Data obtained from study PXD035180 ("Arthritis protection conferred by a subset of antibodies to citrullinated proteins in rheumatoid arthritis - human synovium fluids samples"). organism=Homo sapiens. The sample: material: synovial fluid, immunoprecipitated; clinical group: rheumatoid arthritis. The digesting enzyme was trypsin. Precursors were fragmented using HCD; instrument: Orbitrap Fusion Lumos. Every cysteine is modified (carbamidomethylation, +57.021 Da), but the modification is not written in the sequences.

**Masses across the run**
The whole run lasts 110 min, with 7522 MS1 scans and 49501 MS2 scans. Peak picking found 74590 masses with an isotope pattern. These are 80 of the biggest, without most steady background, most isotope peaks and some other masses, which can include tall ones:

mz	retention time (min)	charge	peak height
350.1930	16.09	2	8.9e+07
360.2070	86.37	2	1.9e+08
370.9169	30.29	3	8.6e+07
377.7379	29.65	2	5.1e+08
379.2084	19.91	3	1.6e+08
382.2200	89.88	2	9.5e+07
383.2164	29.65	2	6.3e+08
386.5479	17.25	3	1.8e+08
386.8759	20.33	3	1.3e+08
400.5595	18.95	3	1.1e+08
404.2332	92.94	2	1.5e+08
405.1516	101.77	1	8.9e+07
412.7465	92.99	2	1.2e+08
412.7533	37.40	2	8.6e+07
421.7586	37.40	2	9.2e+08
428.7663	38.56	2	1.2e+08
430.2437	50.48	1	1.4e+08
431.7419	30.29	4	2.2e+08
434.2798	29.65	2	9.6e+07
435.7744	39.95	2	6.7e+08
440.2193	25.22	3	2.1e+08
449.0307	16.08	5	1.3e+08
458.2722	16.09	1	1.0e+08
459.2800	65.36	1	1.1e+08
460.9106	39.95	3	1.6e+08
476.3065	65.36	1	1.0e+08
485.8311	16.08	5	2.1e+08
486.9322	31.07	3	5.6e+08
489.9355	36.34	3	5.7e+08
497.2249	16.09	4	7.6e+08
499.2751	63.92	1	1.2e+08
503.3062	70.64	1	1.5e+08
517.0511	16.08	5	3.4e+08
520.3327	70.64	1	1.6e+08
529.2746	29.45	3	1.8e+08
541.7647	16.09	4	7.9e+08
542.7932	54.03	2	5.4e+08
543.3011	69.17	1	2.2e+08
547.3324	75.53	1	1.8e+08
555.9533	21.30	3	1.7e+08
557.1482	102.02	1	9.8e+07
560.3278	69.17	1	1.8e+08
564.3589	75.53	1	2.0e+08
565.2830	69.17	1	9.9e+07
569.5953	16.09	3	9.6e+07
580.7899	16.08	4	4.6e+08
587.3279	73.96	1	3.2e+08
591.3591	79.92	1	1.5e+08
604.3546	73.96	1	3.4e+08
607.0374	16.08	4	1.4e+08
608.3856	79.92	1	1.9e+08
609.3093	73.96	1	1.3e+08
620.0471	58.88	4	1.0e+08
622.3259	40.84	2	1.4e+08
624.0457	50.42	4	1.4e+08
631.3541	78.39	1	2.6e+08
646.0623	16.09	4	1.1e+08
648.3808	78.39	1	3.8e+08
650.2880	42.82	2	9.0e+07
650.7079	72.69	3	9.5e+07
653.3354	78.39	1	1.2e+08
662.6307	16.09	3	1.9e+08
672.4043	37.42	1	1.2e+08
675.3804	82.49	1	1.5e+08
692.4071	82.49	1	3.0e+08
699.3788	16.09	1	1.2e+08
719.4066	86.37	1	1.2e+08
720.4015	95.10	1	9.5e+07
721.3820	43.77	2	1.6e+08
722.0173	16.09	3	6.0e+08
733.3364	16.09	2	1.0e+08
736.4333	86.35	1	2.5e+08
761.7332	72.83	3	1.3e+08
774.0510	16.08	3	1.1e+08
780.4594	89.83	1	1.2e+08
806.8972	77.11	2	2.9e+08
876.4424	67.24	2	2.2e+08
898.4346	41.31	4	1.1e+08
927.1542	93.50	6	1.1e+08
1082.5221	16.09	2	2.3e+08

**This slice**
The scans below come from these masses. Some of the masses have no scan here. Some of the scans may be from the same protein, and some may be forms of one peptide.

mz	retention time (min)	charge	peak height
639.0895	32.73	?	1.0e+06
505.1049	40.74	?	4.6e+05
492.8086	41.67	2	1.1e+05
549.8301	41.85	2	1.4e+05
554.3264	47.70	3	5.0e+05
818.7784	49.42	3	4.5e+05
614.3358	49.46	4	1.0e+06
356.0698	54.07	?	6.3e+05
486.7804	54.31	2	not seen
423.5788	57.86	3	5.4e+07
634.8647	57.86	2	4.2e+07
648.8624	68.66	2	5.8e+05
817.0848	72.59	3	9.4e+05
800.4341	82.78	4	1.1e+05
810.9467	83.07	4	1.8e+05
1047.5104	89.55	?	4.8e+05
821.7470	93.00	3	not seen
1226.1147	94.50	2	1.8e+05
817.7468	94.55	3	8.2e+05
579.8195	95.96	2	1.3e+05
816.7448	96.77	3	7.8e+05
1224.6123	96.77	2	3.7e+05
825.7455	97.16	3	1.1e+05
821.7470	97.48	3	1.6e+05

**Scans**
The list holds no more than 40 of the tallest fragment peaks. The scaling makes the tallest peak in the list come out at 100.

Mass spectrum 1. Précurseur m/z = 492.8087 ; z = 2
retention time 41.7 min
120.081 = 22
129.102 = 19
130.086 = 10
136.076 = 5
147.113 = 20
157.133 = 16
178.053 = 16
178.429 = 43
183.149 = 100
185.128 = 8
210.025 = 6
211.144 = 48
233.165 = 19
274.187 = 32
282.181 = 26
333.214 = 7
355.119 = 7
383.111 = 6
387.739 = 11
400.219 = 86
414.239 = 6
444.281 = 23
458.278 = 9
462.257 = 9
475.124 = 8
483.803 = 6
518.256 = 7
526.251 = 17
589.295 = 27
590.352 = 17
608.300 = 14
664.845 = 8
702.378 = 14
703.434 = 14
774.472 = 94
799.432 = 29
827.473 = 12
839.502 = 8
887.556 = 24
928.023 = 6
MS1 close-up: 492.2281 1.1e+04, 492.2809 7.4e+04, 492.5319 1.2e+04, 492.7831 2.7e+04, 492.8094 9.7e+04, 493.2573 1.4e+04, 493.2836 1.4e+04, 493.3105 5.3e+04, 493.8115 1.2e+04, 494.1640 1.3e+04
Best candidate: PLALKESVK 99%
What each peak is:
183.149 a2
774.472 y7
211.144 b2
282.181 b3
887.556 y8
444.281 y8++
147.113 y1
129.102 y1-H2O
590.352 y5
157.133 int LA-CO
703.434 y6
387.739 y7++
130.086 y1-NH3
462.257 y4
185.128 int LA
333.214 y3
483.803 prec-H2O++

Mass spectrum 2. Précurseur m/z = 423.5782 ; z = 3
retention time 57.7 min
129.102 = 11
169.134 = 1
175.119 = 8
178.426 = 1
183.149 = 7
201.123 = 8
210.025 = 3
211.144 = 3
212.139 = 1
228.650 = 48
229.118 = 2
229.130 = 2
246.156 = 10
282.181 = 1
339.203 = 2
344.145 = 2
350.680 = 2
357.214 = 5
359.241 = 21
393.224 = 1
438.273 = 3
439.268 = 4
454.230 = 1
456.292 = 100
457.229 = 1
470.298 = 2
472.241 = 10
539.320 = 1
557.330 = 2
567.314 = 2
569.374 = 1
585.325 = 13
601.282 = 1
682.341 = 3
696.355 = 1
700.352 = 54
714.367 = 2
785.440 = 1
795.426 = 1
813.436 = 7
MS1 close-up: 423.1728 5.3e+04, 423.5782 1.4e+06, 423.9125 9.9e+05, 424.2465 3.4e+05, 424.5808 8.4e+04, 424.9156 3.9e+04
Best candidate: DLKVEDIPLAR 99%
What each peak is:
456.292 y4
700.352 b6
228.650 y4++
359.241 y3
585.325 b5
246.156 y2
472.241 int KVED
201.123 a2
175.119 y1
813.436 b7
183.149 int IP-CO
357.214 b3
439.268 y4-NH3
438.273 b4-H2O
211.144 int IP
682.341 b6-H2O
229.118 b2
557.330 a5
344.145 int VED
350.680 b6++
339.203 b3-H2O
229.130 y2-NH3
470.298 int LKVE
567.314 b5-H2O
282.181 int PLA
785.440 a7
569.374 y5
457.229 int VEDI
795.426 b7-H2O

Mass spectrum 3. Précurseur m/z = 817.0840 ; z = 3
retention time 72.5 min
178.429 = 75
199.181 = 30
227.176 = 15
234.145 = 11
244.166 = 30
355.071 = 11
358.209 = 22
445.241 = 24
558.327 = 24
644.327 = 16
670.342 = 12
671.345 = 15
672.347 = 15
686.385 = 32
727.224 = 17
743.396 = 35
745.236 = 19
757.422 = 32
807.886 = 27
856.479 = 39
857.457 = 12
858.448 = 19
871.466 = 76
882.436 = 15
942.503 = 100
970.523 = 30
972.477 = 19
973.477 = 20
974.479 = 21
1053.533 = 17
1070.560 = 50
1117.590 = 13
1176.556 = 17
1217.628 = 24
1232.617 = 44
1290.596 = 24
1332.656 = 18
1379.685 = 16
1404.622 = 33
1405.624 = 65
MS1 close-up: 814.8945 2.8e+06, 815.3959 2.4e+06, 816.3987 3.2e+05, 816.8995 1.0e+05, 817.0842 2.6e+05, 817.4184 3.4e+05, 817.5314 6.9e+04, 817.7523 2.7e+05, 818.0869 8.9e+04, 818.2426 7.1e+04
Best candidate: GESKLEVLNFDFQANAQLSNPK 99%
What each peak is:
942.503 y9
871.466 y8
1070.560 y10
1232.617 b11
856.479 b8
743.396 b7
757.422 y7
686.385 y6
970.523 b9
244.166 y2
558.327 y5
445.241 y4
1217.628 y11
358.209 y3
1332.656 y12
1053.533 y10-NH3
1379.685 b12
644.327 b6
882.436 b16++
1117.590 b10

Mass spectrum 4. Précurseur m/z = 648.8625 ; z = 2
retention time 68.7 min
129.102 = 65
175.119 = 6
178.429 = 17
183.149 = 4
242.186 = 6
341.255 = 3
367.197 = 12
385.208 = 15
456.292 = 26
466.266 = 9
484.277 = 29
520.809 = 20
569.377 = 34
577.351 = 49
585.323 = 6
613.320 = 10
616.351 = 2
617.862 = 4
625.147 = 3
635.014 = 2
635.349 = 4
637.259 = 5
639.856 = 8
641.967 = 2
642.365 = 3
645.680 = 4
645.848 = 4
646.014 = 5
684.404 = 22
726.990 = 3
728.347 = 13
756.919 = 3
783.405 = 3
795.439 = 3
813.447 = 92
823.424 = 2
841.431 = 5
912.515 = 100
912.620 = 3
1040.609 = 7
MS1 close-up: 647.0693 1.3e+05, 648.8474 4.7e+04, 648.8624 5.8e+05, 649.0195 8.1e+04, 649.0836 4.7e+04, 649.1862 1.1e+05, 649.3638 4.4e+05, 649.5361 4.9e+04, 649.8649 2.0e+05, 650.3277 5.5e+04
Against scan 2, this peptide measures about 28.00 Da heavier. Recurring here: scan 2's y1, y4 and y5. Shifted by that mass: scan 2's b3 to 385.208, b5 to 613.320, b6 to 728.347, b7 to 841.431.
Best candidate: [+27.9949]-DLKVEDIPLAR 80%
What each peak is:
912.515 y8
813.447 y7
577.351 y10++
569.377 y5
484.277 b4
456.292 y4
684.404 y6
520.809 y9++
385.208 b3
728.347 b6
367.197 b3-H2O
613.320 b5
466.266 b4-H2O
639.856 prec-H2O++
1040.609 y9
242.186 int LK
585.323 a5
175.119 y1
841.431 b7
341.255 int LKV
795.439 y7-H2O
823.424 b7-H2O

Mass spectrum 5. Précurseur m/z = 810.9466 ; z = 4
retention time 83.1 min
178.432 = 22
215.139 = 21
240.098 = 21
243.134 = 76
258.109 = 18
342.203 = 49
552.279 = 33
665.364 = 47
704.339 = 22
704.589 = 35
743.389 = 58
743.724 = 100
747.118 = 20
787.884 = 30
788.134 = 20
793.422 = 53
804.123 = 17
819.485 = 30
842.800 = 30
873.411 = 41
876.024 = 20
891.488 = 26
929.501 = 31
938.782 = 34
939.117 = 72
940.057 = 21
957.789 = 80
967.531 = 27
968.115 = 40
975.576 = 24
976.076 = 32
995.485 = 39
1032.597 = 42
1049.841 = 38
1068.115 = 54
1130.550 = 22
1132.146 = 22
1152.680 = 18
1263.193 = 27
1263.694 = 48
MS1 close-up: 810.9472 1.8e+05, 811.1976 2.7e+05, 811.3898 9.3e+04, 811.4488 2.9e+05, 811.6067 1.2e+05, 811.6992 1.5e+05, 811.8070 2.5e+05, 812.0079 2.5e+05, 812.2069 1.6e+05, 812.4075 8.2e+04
Best candidate: LEVLNFDFQANAQLSNPKINPLALKESVK 90%
What each peak is:
243.134 b2
1068.115 y20++
342.203 b3
1263.694 y23++ iso1
1032.597 y19++
976.076 y18++ iso1
929.501 y25+++
819.485 y15++
1263.193 y23++
891.488 y24+++
975.576 y18++
1132.146 y21++
940.057 y17++
215.139 a2
876.024 y16++
804.123 y22+++

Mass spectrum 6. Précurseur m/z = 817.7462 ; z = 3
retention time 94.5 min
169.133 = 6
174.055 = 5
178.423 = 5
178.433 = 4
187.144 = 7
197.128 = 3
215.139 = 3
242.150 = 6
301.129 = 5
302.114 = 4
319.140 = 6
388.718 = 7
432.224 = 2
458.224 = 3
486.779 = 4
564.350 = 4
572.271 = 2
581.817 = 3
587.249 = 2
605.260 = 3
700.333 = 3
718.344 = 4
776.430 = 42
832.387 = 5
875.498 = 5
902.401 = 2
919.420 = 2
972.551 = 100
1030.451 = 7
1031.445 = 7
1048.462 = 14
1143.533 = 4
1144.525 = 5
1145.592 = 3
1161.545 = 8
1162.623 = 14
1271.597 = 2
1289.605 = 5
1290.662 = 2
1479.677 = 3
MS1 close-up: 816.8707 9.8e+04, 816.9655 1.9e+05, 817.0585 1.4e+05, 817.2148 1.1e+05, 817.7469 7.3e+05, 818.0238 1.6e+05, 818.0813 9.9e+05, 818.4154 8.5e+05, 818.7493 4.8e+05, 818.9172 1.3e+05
Best candidate: TIDQM[+15.9949]LNSELQW[+3.9949]PVPDIYLR 90%
What each peak is:
972.551 y8
776.430 y6
1048.462 b9
1162.623 y9
1161.545 b10
1031.445 b9-H2O iso1
388.718 y6++
187.144 a2
1030.451 b9-H2O
242.150 int LQ
319.140 int QW[+3.9949]
1144.525 b10-NH3
875.498 y7
832.387 b7
1289.605 b11
1143.533 b10-H2O
718.344 b6
486.779 y8++
564.350 y4
1479.677 b12
581.817 y9++
197.128 b2-H2O
215.139 b2
1145.592 y9-NH3
605.260 b5
458.224 b4
700.333 b6-H2O
432.224 int LQW[+3.9949]
919.420 b8
587.249 b5-H2O
1271.597 b11-H2O

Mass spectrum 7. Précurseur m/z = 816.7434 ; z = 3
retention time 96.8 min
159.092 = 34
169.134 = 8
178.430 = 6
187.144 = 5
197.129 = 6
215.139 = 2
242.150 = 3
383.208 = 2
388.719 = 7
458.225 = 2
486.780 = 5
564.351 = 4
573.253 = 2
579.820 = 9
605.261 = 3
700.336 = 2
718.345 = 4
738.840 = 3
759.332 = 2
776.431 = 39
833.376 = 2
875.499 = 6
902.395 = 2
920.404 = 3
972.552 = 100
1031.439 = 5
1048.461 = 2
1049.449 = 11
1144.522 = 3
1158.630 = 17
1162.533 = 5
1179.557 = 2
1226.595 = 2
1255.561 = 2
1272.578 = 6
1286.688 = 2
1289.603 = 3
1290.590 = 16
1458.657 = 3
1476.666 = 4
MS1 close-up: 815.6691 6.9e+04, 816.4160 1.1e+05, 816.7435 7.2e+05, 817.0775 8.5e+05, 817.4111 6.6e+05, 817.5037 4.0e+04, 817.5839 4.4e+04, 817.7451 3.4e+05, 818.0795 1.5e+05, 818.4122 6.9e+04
Against scan 6, the neutral mass is about 3.01 Da lighter. The peaks in common include scan 6's b5, b6, y4, y6, y6++, y7, y8 and y8++. Moved by the same mass: scan 6's b12 to 1476.666.
Best candidate: TIDQM[+15.9949]LN[+0.9840]SELQWPVPDIYLR 99%
What each peak is:
972.552 y8
776.431 y6
159.092 immonium W
1158.630 y9
1290.590 b11
1049.449 b9
579.820 y9++
388.719 y6++
875.499 y7
1272.578 b11-H2O
197.129 b2-H2O
486.780 y8++
1031.439 b9-H2O
187.144 a2
1162.533 b10
1476.666 b12
718.345 b6
564.351 y4
1144.522 b10-H2O
605.261 b5
242.150 int LQ
920.404 b8
1458.657 b12-H2O
383.208 int WPV
1286.688 y10
700.336 b6-H2O
215.139 b2
833.376 b7
1226.595 b11-CH4SO
458.225 b4
902.395 b8-H2O

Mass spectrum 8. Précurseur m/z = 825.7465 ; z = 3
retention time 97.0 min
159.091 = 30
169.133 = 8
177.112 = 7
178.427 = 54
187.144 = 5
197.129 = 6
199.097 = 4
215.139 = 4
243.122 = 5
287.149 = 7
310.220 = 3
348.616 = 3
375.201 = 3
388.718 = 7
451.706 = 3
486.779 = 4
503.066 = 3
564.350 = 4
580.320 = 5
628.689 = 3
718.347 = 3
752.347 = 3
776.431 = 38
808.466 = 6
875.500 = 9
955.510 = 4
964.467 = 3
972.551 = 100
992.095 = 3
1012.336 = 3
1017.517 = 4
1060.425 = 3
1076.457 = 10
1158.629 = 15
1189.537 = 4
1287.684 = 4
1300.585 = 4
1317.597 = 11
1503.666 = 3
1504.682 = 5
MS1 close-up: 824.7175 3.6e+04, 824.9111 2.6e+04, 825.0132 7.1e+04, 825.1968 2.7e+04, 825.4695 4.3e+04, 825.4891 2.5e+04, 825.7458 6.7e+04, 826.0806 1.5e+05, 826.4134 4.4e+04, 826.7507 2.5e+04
Best candidate: TIDQM[+15.9949]LNS[+27.9949]ELQWPVPDIYLR 40%
What each peak is:
972.551 y8
776.431 y6
159.091 immonium W
1158.629 y9
1317.597 b11
1076.457 b9
875.500 y7
388.718 y6++
197.129 b2-H2O
187.144 a2
1504.682 b12 iso1
1189.537 b10
215.139 b2
486.779 y8++
564.350 y4
718.347 b6
1503.666 b12

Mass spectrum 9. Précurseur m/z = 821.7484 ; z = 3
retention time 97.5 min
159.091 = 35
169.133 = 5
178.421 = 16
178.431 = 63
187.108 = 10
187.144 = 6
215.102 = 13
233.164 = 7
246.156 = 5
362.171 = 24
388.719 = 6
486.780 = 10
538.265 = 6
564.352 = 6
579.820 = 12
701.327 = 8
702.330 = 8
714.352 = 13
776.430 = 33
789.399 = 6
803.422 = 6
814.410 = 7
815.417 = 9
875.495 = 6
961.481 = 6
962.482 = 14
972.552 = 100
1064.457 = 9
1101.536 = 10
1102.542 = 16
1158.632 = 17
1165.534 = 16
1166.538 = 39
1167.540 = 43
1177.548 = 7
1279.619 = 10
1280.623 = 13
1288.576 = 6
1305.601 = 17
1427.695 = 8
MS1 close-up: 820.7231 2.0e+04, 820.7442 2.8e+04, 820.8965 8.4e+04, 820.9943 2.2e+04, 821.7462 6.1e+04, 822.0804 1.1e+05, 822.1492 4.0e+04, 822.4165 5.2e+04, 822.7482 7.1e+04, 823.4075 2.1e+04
Best candidate: TIDQM[+31.9898]LNSELQWPVPDIYLR 35%
What each peak is:
972.552 y8
159.091 immonium W
776.430 y6
1158.632 y9
1305.601 b11
579.820 y9++
486.780 y8++
1064.457 b9
1177.548 b10
1288.576 b11-NH3
187.144 a2
564.352 y4
875.495 y7
388.719 y6++

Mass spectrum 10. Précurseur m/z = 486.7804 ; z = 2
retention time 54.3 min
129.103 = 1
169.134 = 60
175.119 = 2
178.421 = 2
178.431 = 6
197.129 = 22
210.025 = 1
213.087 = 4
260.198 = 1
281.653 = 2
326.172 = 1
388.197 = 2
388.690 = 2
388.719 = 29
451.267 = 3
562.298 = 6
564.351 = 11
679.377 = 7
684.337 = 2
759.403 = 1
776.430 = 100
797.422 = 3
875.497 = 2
Against scan 7, this peptide measures about 1475.66 Da lighter. The peaks in common include that scan's y4, y6, y6++ and y7.
Best candidate: PVPDIYLR 99%
What each peak is:
776.430 y6
169.134 a2
388.719 y6++
197.129 b2
564.351 y4
679.377 y5
213.087 int PD
451.267 y3
175.119 y1
875.497 y7
326.172 int PDI
759.403 y6-NH3

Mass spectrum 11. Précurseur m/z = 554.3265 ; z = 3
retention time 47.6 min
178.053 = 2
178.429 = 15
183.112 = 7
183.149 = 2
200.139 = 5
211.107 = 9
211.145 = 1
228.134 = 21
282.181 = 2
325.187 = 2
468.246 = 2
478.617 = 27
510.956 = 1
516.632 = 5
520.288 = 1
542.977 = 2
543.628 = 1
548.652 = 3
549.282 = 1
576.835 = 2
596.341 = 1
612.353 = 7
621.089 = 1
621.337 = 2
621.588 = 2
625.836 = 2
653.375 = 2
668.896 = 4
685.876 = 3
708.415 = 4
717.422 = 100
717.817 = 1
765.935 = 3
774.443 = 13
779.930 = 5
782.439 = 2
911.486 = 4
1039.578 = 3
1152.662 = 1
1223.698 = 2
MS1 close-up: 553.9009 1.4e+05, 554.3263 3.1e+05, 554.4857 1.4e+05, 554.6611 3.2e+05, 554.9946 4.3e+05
Best candidate: INPLALKESVKFSSK 99%
What each peak is:
717.422 y13++
478.617 y13+++
228.134 b2
774.443 y14++
211.107 b2-NH3
612.353 y11++
516.632 y14+++
200.139 a2
668.896 y12++
708.415 y13-H2O++
911.486 y8
765.935 y14-NH3++
1039.578 y9
548.652 prec-NH3+++
282.181 int PLA
782.439 y7
183.149 int PL-CO
325.187 b3
468.246 y4
1223.698 y11
576.835 y10++
211.145 int PL
520.288 y9++
1152.662 y10
596.341 y5

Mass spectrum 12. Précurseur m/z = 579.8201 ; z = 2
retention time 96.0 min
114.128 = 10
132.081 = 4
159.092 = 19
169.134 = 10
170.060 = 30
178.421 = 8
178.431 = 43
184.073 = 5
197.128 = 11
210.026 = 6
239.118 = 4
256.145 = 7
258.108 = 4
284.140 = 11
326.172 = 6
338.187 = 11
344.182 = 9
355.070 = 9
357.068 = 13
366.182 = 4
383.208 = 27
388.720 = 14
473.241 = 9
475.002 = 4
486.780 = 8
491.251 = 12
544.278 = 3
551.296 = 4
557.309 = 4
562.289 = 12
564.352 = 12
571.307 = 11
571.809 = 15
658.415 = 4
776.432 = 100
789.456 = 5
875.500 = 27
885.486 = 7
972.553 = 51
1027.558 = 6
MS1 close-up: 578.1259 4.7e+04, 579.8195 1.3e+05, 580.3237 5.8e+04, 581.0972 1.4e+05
Relative to scan 10, the neutral mass is about 186.08 Da heavier. The peaks in common include scan 10's y4, y6, y6++ and y7. Moved by the same mass: that scan's b2 to 383.208 (b3 here).
Best candidate: WPVPDIYLR 98%
What each peak is:
776.432 y6
972.553 y8
875.500 y7
383.208 b3
159.092 immonium W
571.809 prec-NH3++ iso1
388.720 y6++
564.352 y4
197.128 int PV
571.307 prec-NH3++
284.140 b2
169.134 int PV-CO
486.780 y8++
256.145 a2
326.172 int PDI

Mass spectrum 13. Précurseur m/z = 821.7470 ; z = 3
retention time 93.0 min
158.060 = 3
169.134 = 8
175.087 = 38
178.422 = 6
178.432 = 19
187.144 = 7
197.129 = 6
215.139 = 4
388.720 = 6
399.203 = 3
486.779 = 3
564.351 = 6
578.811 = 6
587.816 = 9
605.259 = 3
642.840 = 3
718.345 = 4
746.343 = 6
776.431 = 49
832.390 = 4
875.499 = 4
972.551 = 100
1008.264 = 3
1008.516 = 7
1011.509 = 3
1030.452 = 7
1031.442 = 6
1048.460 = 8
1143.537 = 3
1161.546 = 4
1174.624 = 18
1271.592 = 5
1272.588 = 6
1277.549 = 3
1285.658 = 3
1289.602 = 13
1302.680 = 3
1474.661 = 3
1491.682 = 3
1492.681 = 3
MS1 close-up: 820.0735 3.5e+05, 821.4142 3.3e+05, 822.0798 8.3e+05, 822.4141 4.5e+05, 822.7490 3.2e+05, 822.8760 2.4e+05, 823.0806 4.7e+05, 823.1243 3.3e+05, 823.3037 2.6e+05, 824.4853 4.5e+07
Against scan 6, the neutral mass is about 12.00 Da heavier. Shared peaks include that scan's b10, b11, y4, y6, y6++, y7, y8 and y8++. Shifted by that mass, divided by the ion's charge: scan 6's b12 to 1491.682, y9 to 1174.624, y9++ to 587.816.
Best candidate: TIDQM[+15.9949]LNSELQW[+15.9949]PVPDIYLR 90%
What each peak is:
972.551 y8
776.431 y6
1174.624 y9
1289.602 b11
587.816 y9++
1048.460 b9
187.144 a2
1030.452 b9-H2O
1272.588 b11-NH3
1031.442 b9-NH3
388.720 y6++
564.351 y4
578.811 y9-H2O++
197.129 b2-H2O
1271.592 b11-H2O
1161.546 b10
832.390 b7
718.345 b6
875.499 y7
215.139 b2
1143.537 b10-H2O
1285.658 y10-NH3
1492.681 b12 iso1
1302.680 y10
605.259 b5
642.840 y10-H2O++
1491.682 b12
399.203 int W[+15.9949]PV
1474.661 b12-NH3
486.779 y8++

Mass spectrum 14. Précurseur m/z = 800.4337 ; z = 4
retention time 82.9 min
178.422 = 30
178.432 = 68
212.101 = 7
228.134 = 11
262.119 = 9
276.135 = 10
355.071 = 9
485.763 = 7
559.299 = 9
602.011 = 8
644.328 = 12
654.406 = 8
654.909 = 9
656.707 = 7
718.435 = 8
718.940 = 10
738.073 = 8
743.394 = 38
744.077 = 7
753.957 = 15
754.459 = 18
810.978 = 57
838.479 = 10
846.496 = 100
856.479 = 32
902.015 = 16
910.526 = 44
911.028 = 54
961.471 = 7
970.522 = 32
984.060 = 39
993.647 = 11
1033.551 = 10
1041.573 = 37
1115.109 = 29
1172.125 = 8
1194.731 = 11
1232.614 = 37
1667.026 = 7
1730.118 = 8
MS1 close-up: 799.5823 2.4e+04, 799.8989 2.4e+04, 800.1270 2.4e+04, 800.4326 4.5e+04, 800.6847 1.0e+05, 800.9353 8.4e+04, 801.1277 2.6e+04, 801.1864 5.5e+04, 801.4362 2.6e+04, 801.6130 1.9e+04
Relative to scan 3, this peptide measures about 749.48 Da heavier. The peaks in common include that scan's b6, b7, b8, b9 and b11. Moved by the same mass: that scan's y2 to 993.647 (y9 here), y4 to 1194.731 (y11 here).
Best candidate: GESKLEVLNFDFQANAQLSNPKINPLALK 99%
What each peak is:
846.496 y16++
810.978 y15++
911.028 y17++ iso1
910.526 y17++
984.060 y18++
743.394 b7
1041.573 y19++
1232.614 b11
970.522 b9
856.479 b8
1115.109 y20++
754.459 y14++ iso1
902.015 y17-NH3++
753.957 y14++
644.328 b6
993.647 y9
228.134 int LN
1194.731 y11
718.940 y13++ iso1
276.135 int FQ
262.119 int NF
559.299 b10++
654.909 y12++ iso1
654.406 y12++
718.435 y13++
1172.125 y21++
212.101 int NP
485.763 b9++

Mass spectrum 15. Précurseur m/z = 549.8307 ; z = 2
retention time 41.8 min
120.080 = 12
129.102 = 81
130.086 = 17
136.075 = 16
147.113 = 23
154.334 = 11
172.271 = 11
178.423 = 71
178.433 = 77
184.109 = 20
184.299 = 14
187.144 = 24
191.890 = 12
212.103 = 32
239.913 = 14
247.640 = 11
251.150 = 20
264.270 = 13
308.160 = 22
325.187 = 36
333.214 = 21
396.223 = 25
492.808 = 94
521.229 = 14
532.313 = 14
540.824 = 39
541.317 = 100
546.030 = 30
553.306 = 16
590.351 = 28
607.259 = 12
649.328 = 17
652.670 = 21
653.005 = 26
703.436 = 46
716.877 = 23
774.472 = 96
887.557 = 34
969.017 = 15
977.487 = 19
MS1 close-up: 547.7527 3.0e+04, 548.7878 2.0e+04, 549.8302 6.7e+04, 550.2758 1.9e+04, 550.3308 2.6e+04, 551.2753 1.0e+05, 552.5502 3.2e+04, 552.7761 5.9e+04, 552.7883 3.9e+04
Compared with scan 1, the neutral mass is about 114.04 Da heavier. Recurring here: that scan's y1, y3, y5, y6, y7 and y8. Moved by the same mass: scan 1's b2 to 325.187 (b3 here), b3 to 396.223 (b4 here).
Best candidate: NPLALKESVK 99%
What each peak is:
541.317 prec-NH3++
774.472 y7
492.808 y9++
129.102 y1-H2O
703.436 y6
540.824 prec-H2O++
325.187 b3
887.557 y8
212.103 b2
590.351 y5
396.223 b4
147.113 y1
308.160 b3-NH3
333.214 y3
184.109 a2
130.086 y1-NH3

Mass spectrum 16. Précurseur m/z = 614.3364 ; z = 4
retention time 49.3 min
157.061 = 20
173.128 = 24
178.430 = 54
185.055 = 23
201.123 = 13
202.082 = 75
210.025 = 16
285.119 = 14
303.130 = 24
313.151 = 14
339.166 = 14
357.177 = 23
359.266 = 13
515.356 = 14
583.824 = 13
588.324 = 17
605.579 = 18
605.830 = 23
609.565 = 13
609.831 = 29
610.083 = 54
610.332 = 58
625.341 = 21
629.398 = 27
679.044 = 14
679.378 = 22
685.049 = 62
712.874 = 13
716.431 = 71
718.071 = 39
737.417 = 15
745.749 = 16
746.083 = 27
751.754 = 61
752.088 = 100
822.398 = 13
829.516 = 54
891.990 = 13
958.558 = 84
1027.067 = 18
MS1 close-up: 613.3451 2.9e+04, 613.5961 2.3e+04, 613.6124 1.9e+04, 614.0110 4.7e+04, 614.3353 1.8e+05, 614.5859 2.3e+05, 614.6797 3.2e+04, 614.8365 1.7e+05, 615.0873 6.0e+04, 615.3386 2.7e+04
Best candidate: SNTVASLHTEKNTLELSNGVIVK 90%
What each peak is:
752.088 y21+++ iso1
958.558 y9
202.082 b2
716.431 y7
685.049 y19+++
751.754 y21+++
610.332 prec-NH3++++ iso1
829.516 y8
610.083 prec-NH3++++
718.071 y20+++
609.831 prec-H2O++++
629.398 y6
173.128 int TV-CO
303.130 b3
185.055 b2-NH3
1027.067 y19++
285.119 b3-H2O
515.356 y5
359.266 y3
201.123 int TV

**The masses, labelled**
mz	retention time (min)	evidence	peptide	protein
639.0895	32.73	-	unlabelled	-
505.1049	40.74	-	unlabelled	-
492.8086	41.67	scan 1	PLALKESVK	APOB
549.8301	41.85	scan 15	NPLALKESVK	APOB
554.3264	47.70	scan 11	INPLALKESVKFSSK	APOB
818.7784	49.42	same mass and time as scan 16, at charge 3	SNTVASLHTEKNTLELSNGVIVK	APOB
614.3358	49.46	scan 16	SNTVASLHTEKNTLELSNGVIVK	APOB
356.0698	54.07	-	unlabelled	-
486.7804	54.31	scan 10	PVPDIYLR	APOB
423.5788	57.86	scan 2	DLKVEDIPLAR	APOB
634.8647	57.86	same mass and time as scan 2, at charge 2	DLKVEDIPLAR	APOB
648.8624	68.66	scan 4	[+27.9949]-DLKVEDIPLAR (uncertain)	APOB, if the peptide is right
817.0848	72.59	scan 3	GESKLEVLNFDFQANAQLSNPK	APOB
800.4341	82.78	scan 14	GESKLEVLNFDFQANAQLSNPKINPLALK	APOB
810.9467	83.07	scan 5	LEVLNFDFQANAQLSNPKINPLALKESVK	APOB
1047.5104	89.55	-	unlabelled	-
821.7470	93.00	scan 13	TIDQM[+15.9949]LNSELQW[+15.9949]PVPDIYLR	APOB
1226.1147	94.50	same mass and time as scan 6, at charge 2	TIDQM[+15.9949]LNSELQW[+3.9949]PVPDIYLR	APOB
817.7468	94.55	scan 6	TIDQM[+15.9949]LNSELQW[+3.9949]PVPDIYLR	APOB
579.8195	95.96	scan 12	WPVPDIYLR	APOB
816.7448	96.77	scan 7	TIDQM[+15.9949]LN[+0.9840]SELQWPVPDIYLR	APOB
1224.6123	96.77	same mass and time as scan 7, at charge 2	TIDQM[+15.9949]LN[+0.9840]SELQWPVPDIYLR	APOB
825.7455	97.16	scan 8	TIDQM[+15.9949]LNS[+27.9949]ELQWPVPDIYLR (only a guess)	APOB, if the peptide is right
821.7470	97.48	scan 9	TIDQM[+31.9898]LNSELQWPVPDIYLR (only a guess)	APOB, if the peptide is right

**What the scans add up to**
- Scans 1, 2, 3, 5, 6, 7, 10, 11, 12, 13, 14, 15 and 16: 11 peptides of Apolipoprotein B-100 (APOB, P04114). These scans cover residues 2675-2705, 2797-2833 and 2854-2876 of its 4563 residues. Scans 4, 8 and 9 may belong here too.